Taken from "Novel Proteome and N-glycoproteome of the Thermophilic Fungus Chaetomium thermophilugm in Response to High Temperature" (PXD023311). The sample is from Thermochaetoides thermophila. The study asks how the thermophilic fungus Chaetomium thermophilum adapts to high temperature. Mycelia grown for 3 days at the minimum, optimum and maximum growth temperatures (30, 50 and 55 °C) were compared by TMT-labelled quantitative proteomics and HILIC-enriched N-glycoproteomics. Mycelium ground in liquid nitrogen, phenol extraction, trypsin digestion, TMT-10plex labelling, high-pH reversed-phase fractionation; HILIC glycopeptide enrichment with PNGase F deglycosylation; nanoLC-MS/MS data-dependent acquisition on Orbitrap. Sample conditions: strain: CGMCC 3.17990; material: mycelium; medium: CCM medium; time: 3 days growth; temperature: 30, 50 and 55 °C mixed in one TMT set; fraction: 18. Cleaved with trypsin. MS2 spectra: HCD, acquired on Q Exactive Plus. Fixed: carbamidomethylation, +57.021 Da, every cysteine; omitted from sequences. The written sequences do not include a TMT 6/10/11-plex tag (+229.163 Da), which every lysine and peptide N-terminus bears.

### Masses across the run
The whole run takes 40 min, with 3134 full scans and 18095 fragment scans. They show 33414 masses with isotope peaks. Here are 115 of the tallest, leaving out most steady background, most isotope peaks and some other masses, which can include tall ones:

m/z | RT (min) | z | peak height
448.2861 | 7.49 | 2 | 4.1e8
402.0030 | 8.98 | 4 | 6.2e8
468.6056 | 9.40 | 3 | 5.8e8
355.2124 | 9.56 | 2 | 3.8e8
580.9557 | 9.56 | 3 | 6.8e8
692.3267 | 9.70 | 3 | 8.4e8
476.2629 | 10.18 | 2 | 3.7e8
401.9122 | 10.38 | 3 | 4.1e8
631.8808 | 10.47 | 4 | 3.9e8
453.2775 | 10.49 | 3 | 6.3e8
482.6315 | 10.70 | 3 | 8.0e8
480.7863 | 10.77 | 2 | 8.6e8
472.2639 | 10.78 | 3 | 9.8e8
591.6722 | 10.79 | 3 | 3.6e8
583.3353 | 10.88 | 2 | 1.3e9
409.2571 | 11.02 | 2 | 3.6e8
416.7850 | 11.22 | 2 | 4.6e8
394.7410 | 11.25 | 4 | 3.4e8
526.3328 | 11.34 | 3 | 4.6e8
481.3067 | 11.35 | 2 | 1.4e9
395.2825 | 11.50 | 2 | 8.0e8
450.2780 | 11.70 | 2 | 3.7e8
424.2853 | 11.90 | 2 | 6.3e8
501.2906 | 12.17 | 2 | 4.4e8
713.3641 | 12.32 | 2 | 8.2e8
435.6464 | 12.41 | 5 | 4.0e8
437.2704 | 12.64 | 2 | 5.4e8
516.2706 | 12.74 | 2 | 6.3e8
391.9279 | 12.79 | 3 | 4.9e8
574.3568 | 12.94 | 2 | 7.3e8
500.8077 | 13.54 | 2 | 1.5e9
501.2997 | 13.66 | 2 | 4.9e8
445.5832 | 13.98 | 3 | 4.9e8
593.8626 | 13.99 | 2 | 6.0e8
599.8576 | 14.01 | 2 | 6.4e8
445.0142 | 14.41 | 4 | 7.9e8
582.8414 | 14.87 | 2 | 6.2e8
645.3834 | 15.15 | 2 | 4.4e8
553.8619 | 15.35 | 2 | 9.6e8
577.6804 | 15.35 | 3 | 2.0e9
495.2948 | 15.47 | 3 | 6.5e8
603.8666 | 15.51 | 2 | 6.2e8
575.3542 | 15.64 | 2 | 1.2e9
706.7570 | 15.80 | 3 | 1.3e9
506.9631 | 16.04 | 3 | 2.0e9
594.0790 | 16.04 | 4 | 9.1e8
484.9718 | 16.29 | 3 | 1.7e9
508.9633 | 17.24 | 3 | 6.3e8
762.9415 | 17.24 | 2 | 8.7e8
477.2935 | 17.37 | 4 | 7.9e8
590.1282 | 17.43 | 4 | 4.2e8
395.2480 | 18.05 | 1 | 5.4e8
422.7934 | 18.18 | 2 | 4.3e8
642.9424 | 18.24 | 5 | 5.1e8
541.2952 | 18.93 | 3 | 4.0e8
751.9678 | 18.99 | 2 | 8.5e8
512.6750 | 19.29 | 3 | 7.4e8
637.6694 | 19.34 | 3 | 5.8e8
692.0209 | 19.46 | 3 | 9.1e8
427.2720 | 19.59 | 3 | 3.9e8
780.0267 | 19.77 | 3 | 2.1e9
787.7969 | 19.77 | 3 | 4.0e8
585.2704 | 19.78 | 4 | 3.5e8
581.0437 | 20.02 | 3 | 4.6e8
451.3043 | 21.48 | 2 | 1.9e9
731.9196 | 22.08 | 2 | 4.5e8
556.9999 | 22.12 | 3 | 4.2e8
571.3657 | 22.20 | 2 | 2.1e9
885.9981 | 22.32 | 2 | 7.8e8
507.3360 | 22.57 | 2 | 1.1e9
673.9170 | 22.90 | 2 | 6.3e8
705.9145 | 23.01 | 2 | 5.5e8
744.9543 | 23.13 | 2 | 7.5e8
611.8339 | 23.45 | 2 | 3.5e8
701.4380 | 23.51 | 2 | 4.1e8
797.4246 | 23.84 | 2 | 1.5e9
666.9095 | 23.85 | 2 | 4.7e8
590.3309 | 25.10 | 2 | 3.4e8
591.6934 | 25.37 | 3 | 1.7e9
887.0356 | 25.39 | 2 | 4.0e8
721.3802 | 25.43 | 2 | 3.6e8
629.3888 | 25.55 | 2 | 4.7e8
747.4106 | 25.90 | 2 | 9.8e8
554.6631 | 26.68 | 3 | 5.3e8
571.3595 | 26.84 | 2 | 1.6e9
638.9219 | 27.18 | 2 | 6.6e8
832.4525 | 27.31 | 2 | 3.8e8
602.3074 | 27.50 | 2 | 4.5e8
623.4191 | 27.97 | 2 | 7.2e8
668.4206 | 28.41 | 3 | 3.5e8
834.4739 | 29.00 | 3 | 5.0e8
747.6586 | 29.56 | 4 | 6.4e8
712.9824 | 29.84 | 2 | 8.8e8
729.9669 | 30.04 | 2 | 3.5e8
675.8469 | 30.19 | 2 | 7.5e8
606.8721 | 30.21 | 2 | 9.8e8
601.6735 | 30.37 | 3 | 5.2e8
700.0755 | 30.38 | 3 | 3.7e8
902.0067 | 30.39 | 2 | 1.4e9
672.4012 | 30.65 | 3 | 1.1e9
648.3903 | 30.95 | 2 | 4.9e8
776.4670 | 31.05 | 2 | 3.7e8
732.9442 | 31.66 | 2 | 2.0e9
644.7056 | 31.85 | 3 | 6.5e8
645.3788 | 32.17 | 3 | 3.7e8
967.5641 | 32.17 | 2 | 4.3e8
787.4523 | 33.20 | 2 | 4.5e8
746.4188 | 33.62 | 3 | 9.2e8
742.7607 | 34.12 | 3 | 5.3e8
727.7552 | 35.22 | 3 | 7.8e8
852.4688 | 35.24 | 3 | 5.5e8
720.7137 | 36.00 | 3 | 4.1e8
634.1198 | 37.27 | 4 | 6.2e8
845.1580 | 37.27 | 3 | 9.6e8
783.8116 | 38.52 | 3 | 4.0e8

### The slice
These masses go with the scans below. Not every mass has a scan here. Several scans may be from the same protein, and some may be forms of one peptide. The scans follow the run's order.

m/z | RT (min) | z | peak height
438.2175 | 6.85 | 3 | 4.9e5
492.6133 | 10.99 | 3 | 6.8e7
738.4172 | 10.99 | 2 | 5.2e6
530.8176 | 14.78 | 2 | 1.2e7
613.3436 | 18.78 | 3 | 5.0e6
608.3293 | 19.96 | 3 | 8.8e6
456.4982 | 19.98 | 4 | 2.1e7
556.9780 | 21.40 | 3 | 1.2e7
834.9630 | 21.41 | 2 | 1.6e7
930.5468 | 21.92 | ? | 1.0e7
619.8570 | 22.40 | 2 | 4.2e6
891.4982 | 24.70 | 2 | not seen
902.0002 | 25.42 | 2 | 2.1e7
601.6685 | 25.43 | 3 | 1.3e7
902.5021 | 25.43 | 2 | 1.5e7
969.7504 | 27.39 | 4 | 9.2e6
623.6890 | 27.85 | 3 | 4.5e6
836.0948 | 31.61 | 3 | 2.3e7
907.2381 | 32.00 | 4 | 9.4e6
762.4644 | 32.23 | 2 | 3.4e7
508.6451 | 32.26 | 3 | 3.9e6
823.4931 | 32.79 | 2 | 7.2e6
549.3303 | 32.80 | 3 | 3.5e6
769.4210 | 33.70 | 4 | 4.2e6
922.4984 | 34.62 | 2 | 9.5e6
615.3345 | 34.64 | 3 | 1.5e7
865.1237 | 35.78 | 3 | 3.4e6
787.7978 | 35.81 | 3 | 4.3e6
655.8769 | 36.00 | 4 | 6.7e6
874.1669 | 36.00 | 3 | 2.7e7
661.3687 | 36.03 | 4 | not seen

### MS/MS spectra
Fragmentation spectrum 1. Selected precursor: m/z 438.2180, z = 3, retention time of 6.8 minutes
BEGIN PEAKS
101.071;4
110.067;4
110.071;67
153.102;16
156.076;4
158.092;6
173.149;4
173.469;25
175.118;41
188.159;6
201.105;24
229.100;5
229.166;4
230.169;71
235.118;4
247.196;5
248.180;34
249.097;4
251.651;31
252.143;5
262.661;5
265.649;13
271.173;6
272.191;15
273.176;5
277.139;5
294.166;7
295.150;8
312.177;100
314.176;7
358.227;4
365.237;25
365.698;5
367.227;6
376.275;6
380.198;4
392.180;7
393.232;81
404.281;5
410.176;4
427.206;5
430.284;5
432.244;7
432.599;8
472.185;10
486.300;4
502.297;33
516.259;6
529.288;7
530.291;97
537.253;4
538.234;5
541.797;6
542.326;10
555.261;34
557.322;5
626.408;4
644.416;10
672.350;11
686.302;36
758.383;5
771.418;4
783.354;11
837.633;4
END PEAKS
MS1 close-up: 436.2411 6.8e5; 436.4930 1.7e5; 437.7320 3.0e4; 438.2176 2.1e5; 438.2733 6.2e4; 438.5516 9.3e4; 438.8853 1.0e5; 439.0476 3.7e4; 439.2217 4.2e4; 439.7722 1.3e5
Matches:
  YHPMQDHR - 0.99
Source protein: Zn(2)-C6 fungal-type domain-containing protein (CTHT_0050850, G0SD53, Chaetomium thermophilum)
What each peak is: 101.071 (imm(Q)) | 110.071 (imm(H)) | 158.092 (y(1)-NH3) | 175.118 (y(1)) | 201.105 (internal PM-CO) | 229.100 (internal PM) | 230.169 (intact tag) | 235.118 (internal HP) | 265.649 (b(2)++) | 294.166 (y(2)-H2O) | 295.150 (y(2)-NH3) | 312.177 (y(2)) | 314.176 (b(3)++) | 365.237 (a(1)) | 392.180 (y(6)++) | 393.232 (b(1)) | 410.176 (y(3)-NH3) | 427.206 (y(3)) | 472.185 (internal PMQD) | 502.297 (a(2)) | 530.291 (b(2)) | 537.253 (y(4)-H2O) | 538.234 (y(4)-NH3) | 555.261 (y(4)) | 686.302 (y(5)) | 758.383 (b(4)) | 783.354 (y(6))

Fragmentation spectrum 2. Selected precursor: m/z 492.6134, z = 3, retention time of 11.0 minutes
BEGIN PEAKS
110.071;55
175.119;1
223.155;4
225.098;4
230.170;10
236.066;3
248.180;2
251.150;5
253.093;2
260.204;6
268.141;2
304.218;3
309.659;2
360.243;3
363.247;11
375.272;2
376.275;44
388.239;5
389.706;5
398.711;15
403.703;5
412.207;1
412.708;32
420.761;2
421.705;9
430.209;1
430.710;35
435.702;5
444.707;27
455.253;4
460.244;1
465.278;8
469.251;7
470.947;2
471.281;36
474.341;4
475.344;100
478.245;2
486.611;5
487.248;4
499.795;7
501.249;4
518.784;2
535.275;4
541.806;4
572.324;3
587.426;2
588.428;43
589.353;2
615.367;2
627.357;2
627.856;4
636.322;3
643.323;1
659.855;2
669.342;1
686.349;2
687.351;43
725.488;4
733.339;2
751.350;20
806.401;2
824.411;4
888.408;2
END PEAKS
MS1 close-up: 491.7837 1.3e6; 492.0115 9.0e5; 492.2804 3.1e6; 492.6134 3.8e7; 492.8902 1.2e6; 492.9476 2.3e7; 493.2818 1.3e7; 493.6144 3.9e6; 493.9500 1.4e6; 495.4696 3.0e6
Matches:
  GTM[Oxidation]TDHLVK - 0.99
Source protein: Superoxide dismutase [Cu-Zn] (CTHT_0013440, G0S1F8, Chaetomium thermophilum)
What each peak is: 110.071 (imm(H)) | 223.155 (internal HL-CO) | 225.098 (internal DH-CO) | 230.170 (intact tag) | 251.150 (internal HL) | 253.093 (internal DH) | 360.243 (a(2)) | 363.247 (y(4)++) | 376.275 (y(1)) | 388.239 (b(2)) | 420.761 (y(5)++) | 435.702 (b(6)-H2O++) | 444.707 (b(6)++) | 471.281 (y(6)++) | 475.344 (y(2)) | 486.611 (precursor-H2O+++) | 501.249 (b(7)++) | 535.275 (b(3)) | 572.324 (b(4)-CH4SO) | 588.428 (y(3)) | 636.322 (b(4)) | 687.351 (b(5)-CH4SO) | 725.488 (y(4)) | 733.339 (b(5)-H2O) | 751.350 (b(5)) | 824.411 (b(6)-CH4SO) | 888.408 (b(6))

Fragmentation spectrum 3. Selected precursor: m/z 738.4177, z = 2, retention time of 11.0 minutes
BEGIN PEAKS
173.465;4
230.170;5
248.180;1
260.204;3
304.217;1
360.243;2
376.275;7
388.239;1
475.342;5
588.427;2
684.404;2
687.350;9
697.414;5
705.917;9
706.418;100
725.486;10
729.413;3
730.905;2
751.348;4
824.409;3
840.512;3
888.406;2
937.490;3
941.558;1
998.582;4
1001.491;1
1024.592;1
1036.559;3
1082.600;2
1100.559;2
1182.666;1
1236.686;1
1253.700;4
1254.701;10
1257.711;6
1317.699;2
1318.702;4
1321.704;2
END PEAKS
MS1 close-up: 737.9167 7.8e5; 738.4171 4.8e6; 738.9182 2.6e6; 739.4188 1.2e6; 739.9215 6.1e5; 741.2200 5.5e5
The same neutral mass as scan 2, in a different charge state and at about the same time. Recurring here: that scan's b(2), b(5), b(6), y(1), y(2), y(3) and y(4).
Matches:
  GTM[Oxidation]TDHLVK - 0.99
Source protein: Superoxide dismutase [Cu-Zn] (CTHT_0013440, G0S1F8, Chaetomium thermophilum)
What each peak is: 230.170 (intact tag) | 360.243 (a(2)) | 376.275 (y(1)) | 388.239 (b(2)) | 475.342 (y(2)) | 588.427 (y(3)) | 687.350 (b(5)-CH4SO) | 706.418 (precursor-CH4SO++) | 725.486 (y(4)) | 729.413 (precursor-H2O++) | 751.348 (b(5)) | 824.409 (b(6)-CH4SO) | 840.512 (y(5)) | 888.406 (b(6)) | 937.490 (b(7)-CH4SO) | 941.558 (y(6)) | 1001.491 (b(7)) | 1024.592 (y(7)-CH4SO) | 1036.559 (b(8)-CH4SO) | 1100.559 (b(8))

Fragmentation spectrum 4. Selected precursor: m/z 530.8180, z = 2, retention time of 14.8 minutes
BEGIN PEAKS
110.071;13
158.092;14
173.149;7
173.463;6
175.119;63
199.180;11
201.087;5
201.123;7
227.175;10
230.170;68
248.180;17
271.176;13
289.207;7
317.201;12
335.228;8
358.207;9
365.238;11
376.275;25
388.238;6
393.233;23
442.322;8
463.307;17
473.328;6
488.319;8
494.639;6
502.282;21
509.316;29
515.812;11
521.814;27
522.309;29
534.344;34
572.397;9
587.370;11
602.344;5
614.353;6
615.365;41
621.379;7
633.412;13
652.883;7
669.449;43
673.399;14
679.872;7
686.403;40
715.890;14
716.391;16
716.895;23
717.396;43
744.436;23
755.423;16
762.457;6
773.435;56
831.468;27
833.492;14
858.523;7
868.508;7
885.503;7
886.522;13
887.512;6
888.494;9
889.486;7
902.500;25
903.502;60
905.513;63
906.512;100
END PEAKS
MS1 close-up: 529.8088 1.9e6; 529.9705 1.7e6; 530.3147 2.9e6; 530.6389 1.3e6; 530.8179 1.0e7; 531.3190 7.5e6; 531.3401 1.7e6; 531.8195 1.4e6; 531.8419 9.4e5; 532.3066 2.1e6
Matches:
  SAGGIASLR - 0.99
Source protein: Putative wiskott-aldrich syndrome protein (CTHT_0012580, G0S173, Chaetomium thermophilum)
What each peak is: 158.092 (y(1)-NH3) | 175.119 (y(1)) | 230.170 (intact tag) | 271.176 (y(2)-NH3) | 289.207 (a(1)) | 317.201 (b(1)) | 358.207 (y(3)-NH3) | 388.238 (b(2)) | 502.282 (b(4)) | 521.814 (precursor-H2O++) | 522.309 (precursor-NH3++) | 587.370 (a(5)) | 615.365 (b(5)) | 673.399 (y(7)) | 686.403 (b(6)) | 744.436 (y(8)) | 755.423 (b(7)-H2O) | 773.435 (b(7)) | 858.523 (a(8)) | 868.508 (b(8)-H2O) | 886.522 (b(8))

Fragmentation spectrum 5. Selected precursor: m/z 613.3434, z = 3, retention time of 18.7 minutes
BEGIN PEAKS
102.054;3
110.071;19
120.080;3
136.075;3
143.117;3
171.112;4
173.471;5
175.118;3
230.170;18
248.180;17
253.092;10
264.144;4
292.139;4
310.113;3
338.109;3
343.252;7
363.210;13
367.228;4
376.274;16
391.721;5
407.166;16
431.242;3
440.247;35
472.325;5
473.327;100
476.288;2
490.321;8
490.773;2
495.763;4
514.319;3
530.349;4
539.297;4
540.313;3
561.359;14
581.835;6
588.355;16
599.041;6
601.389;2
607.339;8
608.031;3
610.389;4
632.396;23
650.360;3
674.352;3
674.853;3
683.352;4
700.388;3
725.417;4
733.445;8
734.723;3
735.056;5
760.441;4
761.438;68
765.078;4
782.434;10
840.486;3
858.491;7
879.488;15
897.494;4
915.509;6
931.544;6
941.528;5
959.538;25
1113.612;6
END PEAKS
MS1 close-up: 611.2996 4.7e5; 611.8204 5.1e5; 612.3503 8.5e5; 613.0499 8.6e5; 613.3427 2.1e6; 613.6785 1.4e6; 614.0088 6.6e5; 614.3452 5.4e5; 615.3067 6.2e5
Matches:
  LFAAEPTPGHDPK - 0.99
Source protein: non-specific serine/threonine protein kinase (CTHT_0031400, G0S4L2, Chaetomium thermophilum)
What each peak is: 102.054 (imm(E)) | 110.071 (imm(H)) | 120.080 (imm(F)) | 230.170 (intact tag) | 253.092 (internal HD) | 292.139 (internal PGH) | 310.113 (internal GHD) | 343.252 (b(1)) | 363.210 (y(4)++) | 376.274 (y(1)) | 391.721 (y(5)++) | 407.166 (internal PGHD) | 431.242 (y(6)-H2O++) | 440.247 (y(6)++) | 473.327 (y(2)) | 490.321 (b(2)) | 490.773 (y(7)++) | 539.297 (y(8)++) | 561.359 (b(3)) | 588.355 (y(3)) | 607.339 (precursor-H2O+++) | 632.396 (b(4)) | 674.352 (b(11)-H2O++) | 674.853 (y(11)++) | 683.352 (b(11)++) | 725.417 (y(4)) | 733.445 (a(5)) | 761.438 (b(5)) | 782.434 (y(5)) | 840.486 (b(6)-H2O) | 858.491 (b(6)) | 879.488 (y(6)) | 931.544 (a(7)) | 941.528 (b(7)-H2O) | 959.538 (b(7)) | 1113.612 (b(9))

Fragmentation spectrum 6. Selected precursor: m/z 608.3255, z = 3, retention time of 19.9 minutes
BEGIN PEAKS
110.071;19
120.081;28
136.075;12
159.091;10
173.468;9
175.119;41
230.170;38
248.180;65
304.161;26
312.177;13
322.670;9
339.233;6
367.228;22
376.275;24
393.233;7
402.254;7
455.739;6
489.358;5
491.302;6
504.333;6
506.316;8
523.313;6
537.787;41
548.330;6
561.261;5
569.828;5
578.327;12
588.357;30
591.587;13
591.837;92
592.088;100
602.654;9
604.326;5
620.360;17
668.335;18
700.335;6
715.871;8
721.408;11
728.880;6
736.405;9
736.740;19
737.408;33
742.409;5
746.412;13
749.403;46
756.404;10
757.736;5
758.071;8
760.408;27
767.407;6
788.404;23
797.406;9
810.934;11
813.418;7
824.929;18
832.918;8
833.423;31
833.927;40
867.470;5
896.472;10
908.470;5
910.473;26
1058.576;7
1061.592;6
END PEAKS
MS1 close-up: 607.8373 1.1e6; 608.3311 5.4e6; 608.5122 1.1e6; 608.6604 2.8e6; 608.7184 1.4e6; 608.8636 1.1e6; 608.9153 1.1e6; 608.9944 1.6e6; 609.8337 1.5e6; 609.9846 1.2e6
Matches:
  YINEFPIRQEER - 0.99
Source protein: Zn(2)-C6 fungal-type domain-containing protein (CTHT_0050850, G0SD53, Chaetomium thermophilum)
What each peak is: 120.081 (imm(F)) | 136.075 (imm(Y)) | 175.119 (y(1)) | 230.170 (intact tag) | 304.161 (y(2)) | 393.233 (b(1)) | 455.739 (y(7)-NH3++) | 506.316 (b(2)) | 537.787 (y(8)++) | 561.261 (y(4)) | 602.654 (precursor-NH3+++) | 620.360 (b(3)) | 700.335 (y(5)-NH3) | 715.871 (y(11)++) | 721.408 (a(4)) | 749.403 (b(4)) | 760.408 (b(10)++) | 813.418 (y(6)-NH3) | 824.929 (b(11)++) | 896.472 (b(5)) | 910.473 (y(7)-NH3)

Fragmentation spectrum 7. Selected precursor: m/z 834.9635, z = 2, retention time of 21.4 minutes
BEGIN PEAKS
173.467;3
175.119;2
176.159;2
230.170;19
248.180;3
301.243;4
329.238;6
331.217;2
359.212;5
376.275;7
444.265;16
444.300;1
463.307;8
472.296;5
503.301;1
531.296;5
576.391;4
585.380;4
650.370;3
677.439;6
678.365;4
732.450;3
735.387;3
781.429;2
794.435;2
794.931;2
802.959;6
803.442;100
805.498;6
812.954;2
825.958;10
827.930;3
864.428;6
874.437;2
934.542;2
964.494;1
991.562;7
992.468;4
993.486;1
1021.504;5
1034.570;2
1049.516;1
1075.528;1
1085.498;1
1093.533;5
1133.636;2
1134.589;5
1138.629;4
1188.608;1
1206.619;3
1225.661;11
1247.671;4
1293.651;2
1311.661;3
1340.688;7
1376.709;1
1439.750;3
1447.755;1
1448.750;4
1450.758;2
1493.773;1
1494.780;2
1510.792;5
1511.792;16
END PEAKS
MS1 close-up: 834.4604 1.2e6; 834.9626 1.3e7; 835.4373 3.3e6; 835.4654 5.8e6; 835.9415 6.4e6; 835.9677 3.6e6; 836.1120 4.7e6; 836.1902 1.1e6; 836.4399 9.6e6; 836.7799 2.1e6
Matches:
  VDSFGEQTLSK - 0.99
Source protein: Uncharacterized protein (CTHT_0004720, G0RXY4, Chaetomium thermophilum)
What each peak is: 230.170 (intact tag) | 301.243 (a(1)) | 329.238 (b(1)) | 376.275 (y(1)) | 444.265 (b(2)) | 463.307 (y(2)) | 503.301 (a(3)) | 531.296 (b(3)) | 576.391 (y(3)) | 650.370 (a(4)) | 677.439 (y(4)) | 678.365 (b(4)) | 735.387 (b(5)) | 805.498 (y(5)) | 825.958 (precursor-H2O++) | 864.428 (b(6)) | 934.542 (y(6)) | 991.562 (y(7)) | 1075.528 (b(8)-H2O) | 1093.533 (b(8)) | 1138.629 (y(8)) | 1188.608 (b(9)-H2O) | 1206.619 (b(9)) | 1225.661 (y(9)) | 1293.651 (b(10)) | 1340.688 (y(10))

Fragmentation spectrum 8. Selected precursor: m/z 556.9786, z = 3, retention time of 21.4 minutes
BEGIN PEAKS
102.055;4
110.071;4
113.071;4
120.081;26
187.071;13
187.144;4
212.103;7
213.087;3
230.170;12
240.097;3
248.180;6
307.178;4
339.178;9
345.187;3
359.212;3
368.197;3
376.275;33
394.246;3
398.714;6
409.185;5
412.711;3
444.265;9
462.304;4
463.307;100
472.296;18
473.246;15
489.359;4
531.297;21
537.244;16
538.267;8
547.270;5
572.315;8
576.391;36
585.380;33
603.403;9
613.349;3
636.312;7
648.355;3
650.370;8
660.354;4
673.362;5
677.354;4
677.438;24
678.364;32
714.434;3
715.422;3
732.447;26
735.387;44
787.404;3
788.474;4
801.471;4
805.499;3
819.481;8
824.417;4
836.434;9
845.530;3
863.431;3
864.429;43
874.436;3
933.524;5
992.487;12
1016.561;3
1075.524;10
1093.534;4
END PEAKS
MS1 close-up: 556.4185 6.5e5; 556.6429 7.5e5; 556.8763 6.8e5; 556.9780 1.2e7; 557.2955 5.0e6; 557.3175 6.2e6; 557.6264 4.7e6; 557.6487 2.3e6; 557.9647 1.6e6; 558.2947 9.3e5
Same neutral mass as scan 7, at another charge and at about the same time. The peaks in common include that scan's b(5), b(6), b(8), y(1), y(2), y(3), y(4) and y(5).
Matches:
  VDSFGEQTLSK - 0.99
Source protein: Uncharacterized protein (CTHT_0004720, G0RXY4, Chaetomium thermophilum)
What each peak is: 102.055 (imm(E)) | 120.081 (imm(F)) | 187.071 (internal GE) | 230.170 (intact tag) | 376.275 (y(1)) | 394.246 (y(5)-H2O++) | 444.265 (b(2)) | 463.307 (y(2)) | 531.297 (b(3)) | 576.391 (y(3)) | 650.370 (a(4)) | 660.354 (b(4)-H2O) | 677.438 (y(4)) | 678.364 (b(4)) | 735.387 (b(5)) | 788.474 (y(5)-NH3) | 805.499 (y(5)) | 836.434 (a(6)) | 864.429 (b(6)) | 992.487 (b(7)) | 1075.524 (b(8)-H2O) | 1093.534 (b(8))
Probably co-isolated: EIIFSNTVQSM[Oxidation]R [z=3] - 409.185 (y(3)) | 472.296 (b(2)) | 537.244 (y(4)) | 585.380 (b(3)) | 636.312 (y(5)) | 732.447 (b(4)) | 819.481 (b(5)) | 933.524 (b(6))

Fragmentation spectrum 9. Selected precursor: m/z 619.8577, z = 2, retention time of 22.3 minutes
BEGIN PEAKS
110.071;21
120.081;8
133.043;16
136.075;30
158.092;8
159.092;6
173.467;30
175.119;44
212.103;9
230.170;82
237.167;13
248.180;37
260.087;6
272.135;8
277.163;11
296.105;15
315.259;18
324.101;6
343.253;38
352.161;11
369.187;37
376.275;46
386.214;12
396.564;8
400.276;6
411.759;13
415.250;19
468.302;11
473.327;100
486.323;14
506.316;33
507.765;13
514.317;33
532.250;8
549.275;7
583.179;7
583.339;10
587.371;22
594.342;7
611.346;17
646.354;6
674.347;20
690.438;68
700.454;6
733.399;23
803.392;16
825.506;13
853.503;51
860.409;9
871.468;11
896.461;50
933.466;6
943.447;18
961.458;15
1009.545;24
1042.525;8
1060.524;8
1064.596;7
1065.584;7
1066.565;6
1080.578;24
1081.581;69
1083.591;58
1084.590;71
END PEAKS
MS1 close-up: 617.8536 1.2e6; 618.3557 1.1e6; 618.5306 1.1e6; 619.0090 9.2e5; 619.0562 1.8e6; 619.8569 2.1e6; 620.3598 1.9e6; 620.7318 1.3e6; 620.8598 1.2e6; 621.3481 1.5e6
Matches:
  LYIAYPNR - 0.98
Source protein: Putative wiskott-aldrich syndrome protein (CTHT_0012580, G0S173, Chaetomium thermophilum)
What each peak is: 136.075 (imm(Y)) | 158.092 (y(1)-NH3) | 175.119 (y(1)) | 230.170 (intact tag) | 272.135 (y(2)-NH3) | 315.259 (a(1)) | 343.253 (b(1)) | 369.187 (y(3)-NH3) | 386.214 (y(3)) | 506.316 (b(2)) | 532.250 (y(4)-NH3) | 549.275 (y(4)) | 611.346 (precursor-NH3++) | 690.438 (b(4)) | 733.399 (y(6)) | 825.506 (a(5)) | 853.503 (b(5)) | 896.461 (y(7)) | 1064.596 (b(7))
Probably co-isolated: AGGVCEGTVCYSGDMLNPK [z=4] - 376.275 (y(1)) | 415.250 (b(3)) | 473.327 (y(2)) | 514.317 (b(4)) | 587.371 (y(3)) | 674.347 (b(5)) | 700.454 (y(4)) | 803.392 (b(6)) | 860.409 (b(7)) | 961.458 (b(8)) | 1060.524 (b(9))

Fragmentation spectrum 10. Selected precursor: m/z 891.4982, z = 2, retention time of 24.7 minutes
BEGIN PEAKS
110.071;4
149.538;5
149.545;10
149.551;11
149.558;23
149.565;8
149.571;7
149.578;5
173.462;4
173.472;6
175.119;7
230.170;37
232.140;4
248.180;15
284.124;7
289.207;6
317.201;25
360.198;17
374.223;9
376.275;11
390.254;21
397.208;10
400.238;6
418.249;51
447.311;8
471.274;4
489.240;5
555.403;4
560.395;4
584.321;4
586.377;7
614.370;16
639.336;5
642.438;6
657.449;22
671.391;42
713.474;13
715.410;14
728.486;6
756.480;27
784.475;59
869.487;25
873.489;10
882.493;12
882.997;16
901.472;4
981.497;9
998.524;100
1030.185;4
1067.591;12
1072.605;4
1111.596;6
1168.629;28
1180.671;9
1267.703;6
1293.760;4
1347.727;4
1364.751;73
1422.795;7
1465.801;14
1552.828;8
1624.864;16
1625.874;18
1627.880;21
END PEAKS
Matches:
  STPVGIPGELIEQGR - 0.99
Source protein: Uncharacterized protein (CTHT_0011520, G0S0W9, Chaetomium thermophilum)
What each peak is: 175.119 (y(1)) | 230.170 (intact tag) | 232.140 (y(2)) | 284.124 (internal PGE) | 289.207 (a(1)) | 317.201 (b(1)) | 360.198 (y(3)) | 390.254 (a(2)) | 397.208 (internal IPGE) | 400.238 (b(2)-H2O) | 418.249 (b(2)) | 489.240 (y(4)) | 586.377 (a(4)) | 614.370 (b(4)) | 639.336 (internal PGELIE) | 671.391 (b(5)) | 715.410 (y(6)) | 756.480 (a(6)) | 784.475 (b(6)) | 882.493 (precursor-H2O++) | 882.997 (precursor-H2O++ isotope) | 901.472 (y(8)) | 981.497 (y(9)-NH3) | 998.524 (y(9)) | 1067.591 (b(9)) | 1168.629 (y(11)) | 1180.671 (b(10)) | 1267.703 (y(12)) | 1293.760 (b(11)) | 1347.727 (y(13)-NH3) | 1364.751 (y(13)) | 1422.795 (b(12)) | 1465.801 (y(14))

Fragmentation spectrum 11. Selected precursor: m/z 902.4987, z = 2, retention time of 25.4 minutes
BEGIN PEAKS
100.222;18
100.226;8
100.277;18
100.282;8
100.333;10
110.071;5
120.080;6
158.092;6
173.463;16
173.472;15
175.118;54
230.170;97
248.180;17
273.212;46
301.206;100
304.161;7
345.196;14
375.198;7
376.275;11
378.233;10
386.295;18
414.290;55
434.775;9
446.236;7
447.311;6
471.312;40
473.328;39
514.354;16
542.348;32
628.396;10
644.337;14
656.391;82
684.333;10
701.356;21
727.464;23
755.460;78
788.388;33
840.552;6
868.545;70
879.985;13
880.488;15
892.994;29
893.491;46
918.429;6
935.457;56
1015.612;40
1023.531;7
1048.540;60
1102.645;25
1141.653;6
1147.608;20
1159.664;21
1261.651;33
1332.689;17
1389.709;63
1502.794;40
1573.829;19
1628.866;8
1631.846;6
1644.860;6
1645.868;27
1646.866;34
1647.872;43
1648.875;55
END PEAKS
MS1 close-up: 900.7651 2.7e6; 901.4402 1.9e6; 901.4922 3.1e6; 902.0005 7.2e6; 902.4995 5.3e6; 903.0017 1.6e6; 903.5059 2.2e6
Matches:
  ALGANVIFSGPTAAER at M+1 - 0.99
Source protein: Threo-3-hydroxyaspartate ammonia-lyase-like protein (CTHT_0051690, G0SDG4, Chaetomium thermophilum)
What each peak is: 120.080 (imm(F)) | 158.092 (y(1)-NH3) | 175.118 (y(1)) | 230.170 (intact tag) | 273.212 (a(1)) | 301.206 (b(1)) | 304.161 (y(2)) | 375.198 (y(3)) | 386.295 (a(2)) | 414.290 (b(2)) | 446.236 (y(4)) | 471.312 (b(3)) | 514.354 (a(4)) | 542.348 (b(4)) | 628.396 (a(5)) | 644.337 (y(6)) | 656.391 (b(5)) | 684.333 (y(7)-NH3) | 701.356 (y(7)) | 727.464 (a(6)) | 755.460 (b(6)) | 788.388 (y(8)) | 840.552 (a(7)) | 868.545 (b(7)) | 892.994 (precursor-H2O++) | 893.491 (precursor-NH3++) | 918.429 (y(9)-NH3) | 935.457 (y(9)) | 1015.612 (b(8)) | 1048.540 (y(10)) | 1102.645 (b(9)) | 1141.653 (b(10)-H2O) | 1147.608 (y(11)) | 1159.664 (b(10)) | 1261.651 (y(12)) | 1332.689 (y(13)) | 1389.709 (y(14)) | 1502.794 (y(15))

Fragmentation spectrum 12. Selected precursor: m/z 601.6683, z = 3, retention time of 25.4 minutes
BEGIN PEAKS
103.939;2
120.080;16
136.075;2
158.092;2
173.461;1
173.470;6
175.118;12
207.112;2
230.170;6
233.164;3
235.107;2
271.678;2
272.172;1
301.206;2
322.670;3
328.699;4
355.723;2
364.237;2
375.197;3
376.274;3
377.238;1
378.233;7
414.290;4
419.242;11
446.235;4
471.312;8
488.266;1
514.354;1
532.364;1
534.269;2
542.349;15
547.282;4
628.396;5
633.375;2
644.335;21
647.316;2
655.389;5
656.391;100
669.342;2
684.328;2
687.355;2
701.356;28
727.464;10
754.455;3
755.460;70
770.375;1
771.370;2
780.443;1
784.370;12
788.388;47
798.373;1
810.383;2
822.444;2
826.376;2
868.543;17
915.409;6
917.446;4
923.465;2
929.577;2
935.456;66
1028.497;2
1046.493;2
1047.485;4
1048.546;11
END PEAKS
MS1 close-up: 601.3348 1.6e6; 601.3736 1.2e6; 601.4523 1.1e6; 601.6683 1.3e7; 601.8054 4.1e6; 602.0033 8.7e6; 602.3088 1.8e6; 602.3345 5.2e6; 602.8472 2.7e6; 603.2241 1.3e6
Matches:
  ALGANVIFSGPTAAER - 0.99
Source protein: Threo-3-hydroxyaspartate ammonia-lyase-like protein (CTHT_0051690, G0SDG4, Chaetomium thermophilum)
What each peak is: 120.080 (imm(F)) | 158.092 (y(1)-NH3) | 175.118 (y(1)) | 207.112 (internal FS-CO) | 230.170 (intact tag) | 235.107 (internal FS) | 301.206 (b(1)) | 322.670 (y(6)++) | 375.197 (y(3)) | 414.290 (b(2)) | 446.235 (y(4)) | 471.312 (b(3)) | 514.354 (a(4)) | 542.349 (b(4)) | 547.282 (y(5)) | 628.396 (a(5)) | 644.335 (y(6)) | 656.391 (b(5)) | 684.328 (y(7)-NH3) | 701.356 (y(7)) | 727.464 (a(6)) | 755.460 (b(6)) | 770.375 (y(8)-H2O) | 788.388 (y(8)) | 868.543 (b(7)) | 917.446 (y(9)-H2O) | 935.456 (y(9)) | 1048.546 (y(10))

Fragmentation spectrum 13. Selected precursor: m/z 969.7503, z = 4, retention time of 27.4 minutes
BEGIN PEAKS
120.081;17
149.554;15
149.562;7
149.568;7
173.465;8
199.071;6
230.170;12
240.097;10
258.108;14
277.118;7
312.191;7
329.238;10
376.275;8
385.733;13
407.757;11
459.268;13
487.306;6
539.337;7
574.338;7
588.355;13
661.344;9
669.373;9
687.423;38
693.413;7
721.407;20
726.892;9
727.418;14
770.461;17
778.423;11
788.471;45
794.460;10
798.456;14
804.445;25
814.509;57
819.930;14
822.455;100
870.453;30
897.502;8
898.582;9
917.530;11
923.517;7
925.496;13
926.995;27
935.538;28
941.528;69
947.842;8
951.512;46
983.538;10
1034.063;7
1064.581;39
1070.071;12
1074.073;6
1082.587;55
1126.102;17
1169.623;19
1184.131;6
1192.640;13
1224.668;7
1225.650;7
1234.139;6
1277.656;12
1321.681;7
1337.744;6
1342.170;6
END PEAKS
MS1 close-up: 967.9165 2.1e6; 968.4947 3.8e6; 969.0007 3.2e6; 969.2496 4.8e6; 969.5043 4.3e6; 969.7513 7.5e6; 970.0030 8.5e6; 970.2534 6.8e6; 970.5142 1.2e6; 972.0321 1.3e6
Matches:
  VTGTVTFEQESESSPTIITWDITGHDPNAKR at M+1 - 0.99
Source protein: Superoxide dismutase [Cu-Zn] (CTHT_0013440, G0S1F8, Chaetomium thermophilum)
What each peak is: 120.081 (imm(F)) | 230.170 (intact tag) | 240.097 (internal EQ-H2O) | 258.108 (internal EQ) | 277.118 (internal FE) | 312.191 (internal PTI) | 329.238 (b(1)) | 407.757 (y(5)++) | 487.306 (b(3)) | 588.355 (b(4)) | 669.373 (y(10)++) | 687.423 (b(5)) | 726.892 (y(11)++) | 770.461 (b(6)-H2O) | 788.471 (b(6)) | 814.509 (y(5)) | 819.930 (y(12)++) | 870.453 (y(13)++) | 917.530 (b(7)-H2O) | 926.995 (y(14)++) | 935.538 (b(7)) | 983.538 (y(15)++) | 1034.063 (y(16)++) | 1064.581 (b(8)) | 1074.073 (y(17)-NH3++) | 1082.587 (y(17)++) | 1126.102 (y(18)++) | 1169.623 (y(19)++) | 1192.640 (b(9)) | 1224.668 (y(9)) | 1234.139 (y(20)++) | 1277.656 (y(21)++) | 1321.681 (b(10)) | 1337.744 (y(10)) | 1342.170 (y(22)++)

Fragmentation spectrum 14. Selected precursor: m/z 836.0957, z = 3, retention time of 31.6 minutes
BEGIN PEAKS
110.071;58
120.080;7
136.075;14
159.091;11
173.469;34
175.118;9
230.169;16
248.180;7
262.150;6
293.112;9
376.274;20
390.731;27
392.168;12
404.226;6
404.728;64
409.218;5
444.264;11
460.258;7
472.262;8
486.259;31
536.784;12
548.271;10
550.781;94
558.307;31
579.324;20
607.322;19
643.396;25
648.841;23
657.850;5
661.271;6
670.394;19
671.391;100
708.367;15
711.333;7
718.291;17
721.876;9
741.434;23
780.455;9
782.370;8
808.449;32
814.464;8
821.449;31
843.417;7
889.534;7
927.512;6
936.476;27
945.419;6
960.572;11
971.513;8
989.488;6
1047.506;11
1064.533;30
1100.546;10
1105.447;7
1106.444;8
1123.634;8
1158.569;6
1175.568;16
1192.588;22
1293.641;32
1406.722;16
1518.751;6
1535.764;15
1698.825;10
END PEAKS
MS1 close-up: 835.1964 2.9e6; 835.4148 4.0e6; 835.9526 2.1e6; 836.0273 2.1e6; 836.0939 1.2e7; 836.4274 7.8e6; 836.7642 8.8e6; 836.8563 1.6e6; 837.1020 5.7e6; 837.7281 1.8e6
Matches:
  VDNLHYELTQQDLEGLFSR - 0.99
Source protein: Putative RNA binding protein (CTHT_0067200, G0SGQ6, Chaetomium thermophilum)
What each peak is: 110.071 (imm(H)) | 120.080 (imm(F)) | 136.075 (imm(Y)) | 175.118 (y(1)) | 230.169 (intact tag) | 262.150 (y(2)) | 293.112 (internal YE) | 404.728 (b(5)++) | 409.218 (y(3)) | 444.264 (b(2)) | 486.259 (b(6)++) | 550.781 (b(7)++) | 558.307 (b(3)) | 579.324 (y(5)) | 607.322 (b(8)++) | 643.396 (a(4)) | 648.841 (b(9)-H2O++) | 657.850 (b(9)++) | 671.391 (b(4)) | 708.367 (y(6)) | 721.876 (b(10)++) | 780.455 (a(5)) | 808.449 (b(5)) | 821.449 (y(7)) | 843.417 (b(12)++) | 936.476 (y(8)) | 971.513 (b(6)) | 1047.506 (y(9)-NH3) | 1064.533 (y(9)) | 1100.546 (b(7)) | 1175.568 (y(10)-NH3) | 1192.588 (y(10)) | 1293.641 (y(11)) | 1406.722 (y(12)) | 1518.751 (y(13)-NH3) | 1535.764 (y(13)) | 1698.825 (y(14))

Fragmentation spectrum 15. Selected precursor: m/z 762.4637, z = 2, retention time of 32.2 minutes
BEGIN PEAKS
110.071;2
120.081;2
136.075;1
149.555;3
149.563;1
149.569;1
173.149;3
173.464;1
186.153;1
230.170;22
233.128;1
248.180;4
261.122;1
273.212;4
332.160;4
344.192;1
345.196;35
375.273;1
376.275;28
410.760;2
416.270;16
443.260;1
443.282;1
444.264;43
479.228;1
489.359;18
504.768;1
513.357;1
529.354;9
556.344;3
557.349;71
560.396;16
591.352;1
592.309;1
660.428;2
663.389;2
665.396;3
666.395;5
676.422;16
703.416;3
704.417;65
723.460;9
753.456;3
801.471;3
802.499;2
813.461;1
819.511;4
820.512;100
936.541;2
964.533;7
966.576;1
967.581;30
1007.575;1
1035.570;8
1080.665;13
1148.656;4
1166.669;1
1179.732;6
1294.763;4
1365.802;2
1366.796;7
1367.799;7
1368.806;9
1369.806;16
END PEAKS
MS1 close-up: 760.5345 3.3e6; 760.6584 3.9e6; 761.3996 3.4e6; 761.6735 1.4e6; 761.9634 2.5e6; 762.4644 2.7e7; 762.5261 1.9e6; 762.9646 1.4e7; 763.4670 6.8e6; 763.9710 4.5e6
Matches:
  DVLFPYALK - 0.99
Source protein: Enolase-phosphatase E1 (UTR4, G0S509, Chaetomium thermophilum)
What each peak is: 120.081 (imm(F)) | 136.075 (imm(Y)) | 230.170 (intact tag) | 233.128 (internal PY-CO) | 261.122 (internal PY) | 332.160 (internal PYA) | 345.196 (b(1)) | 376.275 (y(1)) | 410.760 (y(5)++) | 416.270 (a(2)) | 444.264 (b(2)) | 479.228 (internal FPYA) | 489.359 (y(2)) | 529.354 (a(3)) | 557.349 (b(3)) | 560.396 (y(3)) | 676.422 (a(4)) | 704.417 (b(4)) | 723.460 (y(4)) | 753.456 (precursor-H2O++) | 801.471 (b(5)) | 820.512 (y(5)) | 936.541 (a(6)) | 964.533 (b(6)) | 967.581 (y(6)) | 1007.575 (a(7)) | 1035.570 (b(7)) | 1080.665 (y(7)) | 1148.656 (b(8)) | 1179.732 (y(8))

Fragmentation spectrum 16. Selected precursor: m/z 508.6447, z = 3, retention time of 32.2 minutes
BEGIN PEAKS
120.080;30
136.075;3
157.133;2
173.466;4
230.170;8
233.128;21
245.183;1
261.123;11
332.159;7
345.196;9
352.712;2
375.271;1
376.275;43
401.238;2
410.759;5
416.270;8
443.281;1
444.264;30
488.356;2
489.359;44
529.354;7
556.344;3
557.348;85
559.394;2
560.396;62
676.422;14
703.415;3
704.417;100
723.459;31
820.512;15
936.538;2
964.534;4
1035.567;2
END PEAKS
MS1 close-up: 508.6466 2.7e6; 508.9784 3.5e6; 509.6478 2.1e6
The same neutral mass as scan 15, at another charge and at about the same time. Shared peaks include that scan's b(6), b(7), y(1), y(2), y(3), y(4), y(5) and y(5)++.
Matches:
  DVLFPYALK - 0.99
Source protein: Enolase-phosphatase E1 (UTR4, G0S509, Chaetomium thermophilum)
What each peak is: 120.080 (imm(F)) | 136.075 (imm(Y)) | 230.170 (intact tag) | 233.128 (internal PY-CO) | 245.183 (y(2)++) | 261.123 (internal PY) | 332.159 (internal PYA) | 345.196 (b(1)) | 376.275 (y(1)) | 410.759 (y(5)++) | 416.270 (a(2)) | 444.264 (b(2)) | 489.359 (y(2)) | 529.354 (a(3)) | 557.348 (b(3)) | 560.396 (y(3)) | 676.422 (a(4)) | 704.417 (b(4)) | 723.459 (y(4)) | 820.512 (y(5)) | 936.538 (a(6)) | 964.534 (b(6)) | 1035.567 (b(7))

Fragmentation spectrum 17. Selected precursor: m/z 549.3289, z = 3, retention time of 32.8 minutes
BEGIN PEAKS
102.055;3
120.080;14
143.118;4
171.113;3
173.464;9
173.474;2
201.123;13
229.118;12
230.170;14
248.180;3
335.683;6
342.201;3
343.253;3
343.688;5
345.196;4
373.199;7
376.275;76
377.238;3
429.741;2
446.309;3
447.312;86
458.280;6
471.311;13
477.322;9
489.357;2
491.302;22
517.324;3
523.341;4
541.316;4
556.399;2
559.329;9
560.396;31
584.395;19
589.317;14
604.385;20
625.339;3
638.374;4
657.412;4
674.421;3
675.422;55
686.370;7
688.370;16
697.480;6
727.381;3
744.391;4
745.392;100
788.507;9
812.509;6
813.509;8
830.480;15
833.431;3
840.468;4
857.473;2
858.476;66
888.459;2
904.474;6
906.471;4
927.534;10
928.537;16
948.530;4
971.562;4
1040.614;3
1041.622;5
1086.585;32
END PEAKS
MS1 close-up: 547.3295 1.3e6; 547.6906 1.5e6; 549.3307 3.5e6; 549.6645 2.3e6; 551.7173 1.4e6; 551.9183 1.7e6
Matches:
  DLTEGLLDLAK - 0.99
Source protein: Nucleosome assembly protein (CTHT_0061330, G0SFA2, Chaetomium thermophilum)
What each peak is: 102.055 (imm(E)) | 143.118 (internal GL-CO) | 171.113 (internal GL) | 201.123 (internal LD-CO) | 229.118 (internal LD) | 230.170 (intact tag) | 342.201 (internal LLD) | 345.196 (b(1)) | 376.275 (y(1)) | 447.312 (y(2)) | 458.280 (b(2)) | 541.316 (b(3)-H2O) | 559.329 (b(3)) | 560.396 (y(3)) | 657.412 (y(4)-H2O) | 675.422 (y(4)) | 688.370 (b(4)) | 727.381 (b(5)-H2O) | 745.392 (b(5)) | 788.507 (y(5)) | 830.480 (a(6)) | 840.468 (b(6)-H2O) | 858.476 (b(6)) | 971.562 (b(7)) | 1086.585 (b(8))

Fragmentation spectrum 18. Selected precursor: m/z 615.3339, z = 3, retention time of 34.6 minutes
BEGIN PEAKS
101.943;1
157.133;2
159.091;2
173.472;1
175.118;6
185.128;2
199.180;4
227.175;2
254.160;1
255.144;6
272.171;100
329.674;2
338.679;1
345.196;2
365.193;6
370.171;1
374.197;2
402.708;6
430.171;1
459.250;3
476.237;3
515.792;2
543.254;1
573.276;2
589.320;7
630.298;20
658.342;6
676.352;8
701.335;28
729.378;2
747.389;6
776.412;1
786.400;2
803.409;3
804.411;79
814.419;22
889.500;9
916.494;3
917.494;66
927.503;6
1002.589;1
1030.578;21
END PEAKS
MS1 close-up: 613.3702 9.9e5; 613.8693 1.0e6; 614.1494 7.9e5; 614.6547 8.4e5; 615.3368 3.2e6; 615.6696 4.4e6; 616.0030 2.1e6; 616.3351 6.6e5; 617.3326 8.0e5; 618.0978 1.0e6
Matches:
  DMLSAGLIIAGWDPR - 0.99
Source protein: Proteasome subunit beta (CTHT_0000100, G0RXR3, Chaetomium thermophilum)
What each peak is: 157.133 (internal IA-CO) | 159.091 (imm(W)) | 175.118 (y(1)) | 185.128 (internal IA) | 199.180 (internal LI-CO) | 227.175 (internal LI) | 254.160 (y(2)-H2O) | 255.144 (y(2)-NH3) | 272.171 (y(2)) | 345.196 (b(1)) | 370.171 (y(3)-NH3) | 430.171 (internal AGWD) | 476.237 (b(2)) | 573.276 (y(4)) | 589.320 (b(3)) | 630.298 (y(5)) | 658.342 (b(4)-H2O) | 676.352 (b(4)) | 701.335 (y(6)) | 729.378 (b(5)-H2O) | 747.389 (b(5)) | 776.412 (a(6)) | 786.400 (b(6)-H2O) | 804.411 (b(6)) | 814.419 (y(7)) | 889.500 (a(7)) | 917.494 (b(7)) | 927.503 (y(8)) | 1002.589 (a(8)) | 1030.578 (b(8))

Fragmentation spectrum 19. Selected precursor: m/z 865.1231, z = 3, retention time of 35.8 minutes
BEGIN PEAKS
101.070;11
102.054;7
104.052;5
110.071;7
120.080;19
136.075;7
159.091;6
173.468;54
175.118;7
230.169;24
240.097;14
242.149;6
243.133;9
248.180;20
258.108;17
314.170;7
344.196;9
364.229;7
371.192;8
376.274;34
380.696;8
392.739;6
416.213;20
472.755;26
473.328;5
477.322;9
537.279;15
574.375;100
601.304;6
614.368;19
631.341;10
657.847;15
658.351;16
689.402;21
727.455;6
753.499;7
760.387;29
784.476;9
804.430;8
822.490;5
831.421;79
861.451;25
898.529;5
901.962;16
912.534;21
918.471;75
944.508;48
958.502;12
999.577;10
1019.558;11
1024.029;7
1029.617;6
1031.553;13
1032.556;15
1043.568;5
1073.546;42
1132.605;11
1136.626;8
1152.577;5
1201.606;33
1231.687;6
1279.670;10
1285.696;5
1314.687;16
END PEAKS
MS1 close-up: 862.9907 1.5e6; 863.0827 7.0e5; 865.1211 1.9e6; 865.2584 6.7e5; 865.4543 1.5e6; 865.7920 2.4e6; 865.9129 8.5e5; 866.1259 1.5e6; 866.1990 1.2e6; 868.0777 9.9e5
Matches:
  CQLEALEQLFTLGGDDPTK - 0.99
Source protein: NmrA-like domain-containing protein (CTHT_0062230, G0SE31, Chaetomium thermophilum)
What each peak is: 101.070 (imm(Q)) | 102.054 (imm(E)) | 120.080 (imm(F)) | 230.169 (intact tag) | 240.097 (internal EQ-H2O) | 242.149 (internal QL) | 243.133 (internal LE) | 258.108 (internal EQ) | 314.170 (internal LEA) | 371.192 (internal QLE) | 376.274 (y(1)) | 477.322 (y(2)) | 574.375 (y(3)) | 631.341 (b(3)) | 689.402 (y(4)) | 760.387 (b(4)) | 804.430 (y(5)) | 831.421 (b(5)) | 861.451 (y(6)) | 918.471 (y(7)) | 944.508 (b(6)) | 1031.553 (y(8)) | 1032.556 (y(8) isotope) | 1073.546 (b(7)) | 1132.605 (y(9)) | 1201.606 (b(8)) | 1279.670 (y(10)) | 1314.687 (b(9))

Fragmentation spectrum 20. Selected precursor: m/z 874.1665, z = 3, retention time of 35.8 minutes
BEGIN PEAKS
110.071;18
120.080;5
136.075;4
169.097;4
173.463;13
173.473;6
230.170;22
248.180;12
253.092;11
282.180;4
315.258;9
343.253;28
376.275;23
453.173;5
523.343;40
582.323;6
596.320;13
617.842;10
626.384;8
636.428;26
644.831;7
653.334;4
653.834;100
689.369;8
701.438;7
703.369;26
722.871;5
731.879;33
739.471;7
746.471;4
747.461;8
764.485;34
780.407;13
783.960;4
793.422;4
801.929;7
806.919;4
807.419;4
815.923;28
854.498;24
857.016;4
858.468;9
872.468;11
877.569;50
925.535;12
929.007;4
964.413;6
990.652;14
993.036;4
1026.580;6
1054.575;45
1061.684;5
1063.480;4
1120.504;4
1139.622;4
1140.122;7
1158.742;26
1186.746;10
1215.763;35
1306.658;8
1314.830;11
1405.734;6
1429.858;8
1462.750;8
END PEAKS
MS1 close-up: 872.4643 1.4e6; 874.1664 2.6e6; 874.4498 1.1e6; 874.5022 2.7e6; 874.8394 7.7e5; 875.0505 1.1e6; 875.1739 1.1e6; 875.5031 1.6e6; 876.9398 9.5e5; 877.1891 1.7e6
Matches:
  LPWLDAEHDVGPAILQIFK - 0.99
Source protein: NmrA-like domain-containing protein (CTHT_0062230, G0SE31, Chaetomium thermophilum)
What each peak is: 110.071 (imm(H)) | 120.080 (imm(F)) | 169.097 (internal PA) | 230.170 (intact tag) | 253.092 (internal HD) | 282.180 (internal PAI) | 315.258 (a(1)) | 343.253 (b(1)) | 376.275 (y(1)) | 453.173 (internal DAEH) | 523.343 (y(2)) | 596.320 (b(8)++) | 626.384 (b(3)) | 636.428 (y(3)) | 644.831 (b(9)-H2O++) | 653.834 (b(9)++) | 703.369 (b(10)++) | 722.871 (b(11)-H2O++) | 731.879 (b(11)++) | 739.471 (b(4)) | 746.471 (y(4)-H2O) | 747.461 (y(4)-NH3) | 764.485 (y(4)) | 780.407 (b(12)++) | 783.960 (y(12)++) | 806.919 (b(13)-H2O++) | 807.419 (b(13)-H2O++ isotope) | 815.923 (b(13)++) | 854.498 (b(5)) | 872.468 (b(14)++) | 877.569 (y(5)) | 925.535 (b(6)) | 929.007 (b(15)++) | 990.652 (y(6)) | 993.036 (b(16)++) | 1026.580 (a(7)) | 1054.575 (b(7)) | 1061.684 (y(7)) | 1139.622 (y(18)++) | 1140.122 (y(18)++ isotope) | 1158.742 (y(8)) | 1215.763 (y(9)) | 1306.658 (b(9)) | 1314.830 (y(10)) | 1405.734 (b(10)) | 1429.858 (y(11)) | 1462.750 (b(11))

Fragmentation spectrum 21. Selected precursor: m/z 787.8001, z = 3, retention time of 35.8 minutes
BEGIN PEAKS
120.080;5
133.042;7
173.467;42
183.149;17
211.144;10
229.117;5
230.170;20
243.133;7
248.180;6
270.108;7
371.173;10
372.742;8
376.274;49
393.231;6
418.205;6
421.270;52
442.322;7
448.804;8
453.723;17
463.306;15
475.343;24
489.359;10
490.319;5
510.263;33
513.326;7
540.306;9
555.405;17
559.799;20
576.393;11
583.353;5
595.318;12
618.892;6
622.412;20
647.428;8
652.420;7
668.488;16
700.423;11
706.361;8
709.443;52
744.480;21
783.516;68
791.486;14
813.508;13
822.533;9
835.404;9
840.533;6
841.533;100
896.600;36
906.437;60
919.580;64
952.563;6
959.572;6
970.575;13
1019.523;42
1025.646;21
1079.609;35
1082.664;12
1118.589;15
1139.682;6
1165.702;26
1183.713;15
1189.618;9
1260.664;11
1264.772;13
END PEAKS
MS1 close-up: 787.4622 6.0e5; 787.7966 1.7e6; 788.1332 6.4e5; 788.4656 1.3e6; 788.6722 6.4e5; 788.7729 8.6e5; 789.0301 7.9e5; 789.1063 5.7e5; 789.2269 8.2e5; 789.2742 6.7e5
Matches:
  VILLDIEGTVCPISFVK - 0.99
Source protein: Enolase-phosphatase E1 (UTR4, G0S509, Chaetomium thermophilum)
What each peak is: 120.080 (imm(F)) | 133.042 (imm(C(cam))) | 183.149 (internal PI-CO) | 211.144 (internal PI) | 229.117 (internal LD) | 230.170 (intact tag) | 243.133 (internal IE) | 371.173 (internal CPI) | 376.274 (y(1)) | 442.322 (b(2)) | 475.343 (y(2)) | 540.306 (y(7)++) | 555.405 (b(3)) | 622.412 (y(3)) | 668.488 (b(4)) | 709.443 (y(4)) | 783.516 (b(5)) | 822.533 (y(5)) | 896.600 (b(6)) | 919.580 (y(6)) | 1025.646 (b(7)) | 1079.609 (y(7)) | 1082.664 (b(8)) | 1165.702 (b(9)-H2O) | 1183.713 (b(9)) | 1264.772 (b(10)-H2O)

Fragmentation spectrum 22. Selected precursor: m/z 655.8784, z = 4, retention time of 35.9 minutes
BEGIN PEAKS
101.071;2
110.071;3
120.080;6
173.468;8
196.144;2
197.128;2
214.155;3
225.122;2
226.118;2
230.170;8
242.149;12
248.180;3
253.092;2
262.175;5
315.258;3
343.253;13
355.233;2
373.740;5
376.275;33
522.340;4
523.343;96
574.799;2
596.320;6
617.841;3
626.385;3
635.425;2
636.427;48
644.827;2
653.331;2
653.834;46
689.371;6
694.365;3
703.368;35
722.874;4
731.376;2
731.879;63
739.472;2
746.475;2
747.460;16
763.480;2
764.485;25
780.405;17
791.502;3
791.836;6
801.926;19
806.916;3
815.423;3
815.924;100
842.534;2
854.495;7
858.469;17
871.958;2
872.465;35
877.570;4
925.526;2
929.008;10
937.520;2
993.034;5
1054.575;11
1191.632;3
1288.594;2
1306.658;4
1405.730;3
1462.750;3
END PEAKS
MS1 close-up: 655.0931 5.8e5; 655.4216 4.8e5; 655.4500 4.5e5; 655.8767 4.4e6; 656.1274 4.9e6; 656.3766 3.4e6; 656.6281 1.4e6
Same neutral mass as scan 20, at another charge and at about the same time. Shared peaks include scan 20's b(14)++, b(15)++, b(16)++, y(1), y(2), y(3), y(4) and y(5).
Matches:
  LPWLDAEHDVGPAILQIFK - 0.99
Source protein: NmrA-like domain-containing protein (CTHT_0062230, G0SE31, Chaetomium thermophilum)
What each peak is: 101.071 (imm(Q)) | 110.071 (imm(H)) | 120.080 (imm(F)) | 214.155 (internal LQ-CO) | 226.118 (internal GPA) | 230.170 (intact tag) | 242.149 (internal LQ) | 253.092 (internal HD) | 262.175 (y(2)++) | 315.258 (a(1)) | 343.253 (b(1)) | 355.233 (internal ILQ) | 376.275 (y(1)) | 523.343 (y(2)) | 596.320 (b(8)++) | 626.385 (b(3)) | 636.427 (y(3)) | 644.827 (b(9)-H2O++) | 653.834 (b(9)++) | 694.365 (b(10)-H2O++) | 703.368 (b(10)++) | 722.874 (b(11)-H2O++) | 731.879 (b(11)++) | 739.472 (b(4)) | 746.475 (y(4)-H2O) | 747.460 (y(4)-NH3) | 764.485 (y(4)) | 780.405 (b(12)++) | 806.916 (b(13)-H2O++) | 815.924 (b(13)++) | 854.495 (b(5)) | 872.465 (b(14)++) | 877.570 (y(5)) | 925.526 (b(6)) | 929.008 (b(15)++) | 993.034 (b(16)++) | 1054.575 (b(7)) | 1191.632 (b(8)) | 1306.658 (b(9)) | 1405.730 (b(10)) | 1462.750 (b(11))

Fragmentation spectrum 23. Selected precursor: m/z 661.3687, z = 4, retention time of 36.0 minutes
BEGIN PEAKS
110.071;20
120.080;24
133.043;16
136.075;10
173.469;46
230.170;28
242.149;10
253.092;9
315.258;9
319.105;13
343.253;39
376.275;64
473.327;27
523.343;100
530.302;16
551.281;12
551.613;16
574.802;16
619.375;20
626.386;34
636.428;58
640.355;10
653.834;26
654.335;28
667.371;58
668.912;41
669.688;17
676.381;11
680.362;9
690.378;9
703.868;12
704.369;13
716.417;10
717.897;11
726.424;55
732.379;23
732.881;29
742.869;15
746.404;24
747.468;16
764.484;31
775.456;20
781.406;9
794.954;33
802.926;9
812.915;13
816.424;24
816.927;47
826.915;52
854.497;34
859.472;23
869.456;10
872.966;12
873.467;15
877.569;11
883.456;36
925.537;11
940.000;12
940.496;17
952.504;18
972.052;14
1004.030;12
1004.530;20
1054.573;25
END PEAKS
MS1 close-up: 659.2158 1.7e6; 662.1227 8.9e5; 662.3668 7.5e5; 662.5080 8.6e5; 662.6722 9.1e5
Matches: no peptide assigned

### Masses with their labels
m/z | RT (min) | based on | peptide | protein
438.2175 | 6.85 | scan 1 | YHPMQDHR | Zn(2)-C6 fungal-type domain-containing protein (G0SD53)
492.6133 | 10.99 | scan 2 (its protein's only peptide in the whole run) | GTM[Oxidation]TDHLVK | Superoxide dismutase [Cu-Zn] (G0S1F8) (rests on one peptide)
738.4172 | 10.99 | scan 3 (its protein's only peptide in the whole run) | GTM[Oxidation]TDHLVK | Superoxide dismutase [Cu-Zn] (G0S1F8) (rests on one peptide)
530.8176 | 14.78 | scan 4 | SAGGIASLR | Putative wiskott-aldrich syndrome protein (G0S173)
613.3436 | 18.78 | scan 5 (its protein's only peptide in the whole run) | LFAAEPTPGHDPK | non-specific serine/threonine protein kinase (G0S4L2) (rests on one peptide)
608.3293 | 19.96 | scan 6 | YINEFPIRQEER | Zn(2)-C6 fungal-type domain-containing protein (G0SD53)
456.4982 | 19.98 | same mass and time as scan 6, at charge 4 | YINEFPIRQEER | Zn(2)-C6 fungal-type domain-containing protein (G0SD53)
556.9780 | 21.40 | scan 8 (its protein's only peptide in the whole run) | VDSFGEQTLSK | Uncharacterized protein (G0RXY4) (rests on one peptide)
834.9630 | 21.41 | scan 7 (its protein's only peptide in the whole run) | VDSFGEQTLSK | Uncharacterized protein (G0RXY4) (rests on one peptide)
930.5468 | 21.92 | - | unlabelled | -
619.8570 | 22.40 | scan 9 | LYIAYPNR | Putative wiskott-aldrich syndrome protein (G0S173)
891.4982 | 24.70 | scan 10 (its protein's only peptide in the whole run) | STPVGIPGELIEQGR | Uncharacterized protein (G0S0W9) (rests on one peptide)
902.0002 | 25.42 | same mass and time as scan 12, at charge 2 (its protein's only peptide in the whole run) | ALGANVIFSGPTAAER | Threo-3-hydroxyaspartate ammonia-lyase-like protein (G0SDG4) (rests on one peptide)
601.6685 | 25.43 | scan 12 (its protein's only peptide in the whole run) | ALGANVIFSGPTAAER | Threo-3-hydroxyaspartate ammonia-lyase-like protein (G0SDG4) (rests on one peptide)
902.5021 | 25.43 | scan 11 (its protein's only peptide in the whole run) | ALGANVIFSGPTAAER at M+1 | Threo-3-hydroxyaspartate ammonia-lyase-like protein (G0SDG4) (rests on one peptide)
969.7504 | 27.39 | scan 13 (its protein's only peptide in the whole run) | VTGTVTFEQESESSPTIITWDITGHDPNAKR at M+1 | Superoxide dismutase [Cu-Zn] (G0S1F8) (rests on one peptide)
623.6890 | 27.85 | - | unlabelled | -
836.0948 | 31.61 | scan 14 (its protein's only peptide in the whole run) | VDNLHYELTQQDLEGLFSR | Putative RNA binding protein (G0SGQ6) (rests on one peptide)
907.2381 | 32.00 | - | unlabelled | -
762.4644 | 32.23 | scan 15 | DVLFPYALK | UTR4
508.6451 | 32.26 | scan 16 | DVLFPYALK | UTR4
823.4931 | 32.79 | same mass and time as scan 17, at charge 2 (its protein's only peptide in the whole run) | DLTEGLLDLAK | Nucleosome assembly protein (G0SFA2) (rests on one peptide)
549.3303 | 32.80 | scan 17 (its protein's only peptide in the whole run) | DLTEGLLDLAK | Nucleosome assembly protein (G0SFA2) (rests on one peptide)
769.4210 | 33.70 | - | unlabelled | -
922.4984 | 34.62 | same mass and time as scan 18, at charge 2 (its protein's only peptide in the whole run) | DMLSAGLIIAGWDPR | Proteasome subunit beta (G0RXR3) (rests on one peptide)
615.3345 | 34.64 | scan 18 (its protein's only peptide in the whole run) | DMLSAGLIIAGWDPR | Proteasome subunit beta (G0RXR3) (rests on one peptide)
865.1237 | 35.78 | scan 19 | CQLEALEQLFTLGGDDPTK | NmrA-like domain-containing protein (G0SE31)
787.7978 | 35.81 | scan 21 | VILLDIEGTVCPISFVK | UTR4
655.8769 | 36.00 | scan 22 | LPWLDAEHDVGPAILQIFK | NmrA-like domain-containing protein (G0SE31)
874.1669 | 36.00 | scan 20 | LPWLDAEHDVGPAILQIFK | NmrA-like domain-containing protein (G0SE31)
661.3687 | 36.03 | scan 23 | unlabelled | -

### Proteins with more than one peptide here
- Scans 1 and 6: 2 peptides of Zn(2)-C6 fungal-type domain-containing protein (CTHT_0050850, G0SD53, Chaetomium thermophilum). These scans cover residues 96-103 and 400-411 of its 1236 residues.
- Scans 2, 3 and 13: 2 peptides of Superoxide dismutase [Cu-Zn] (CTHT_0013440, G0S1F8, Chaetomium thermophilum). These scans cover residues 14-44 and 98-106 of its 154 residues.
- Scans 4 and 9: 2 peptides of Putative wiskott-aldrich syndrome protein (CTHT_0012580, G0S173, Chaetomium thermophilum). These scans cover residues 32-39 and 493-501 of its 568 residues.
- Scans 15, 16 and 21: 2 peptides of Enolase-phosphatase E1 (UTR4, G0S509, Chaetomium thermophilum). These scans cover residues 8-33 of its 234 residues.
- Scans 19, 20 and 22: 2 peptides of NmrA-like domain-containing protein (CTHT_0062230, G0SE31, Chaetomium thermophilum). These scans cover residues 230-248 and 302-320 of its 440 residues.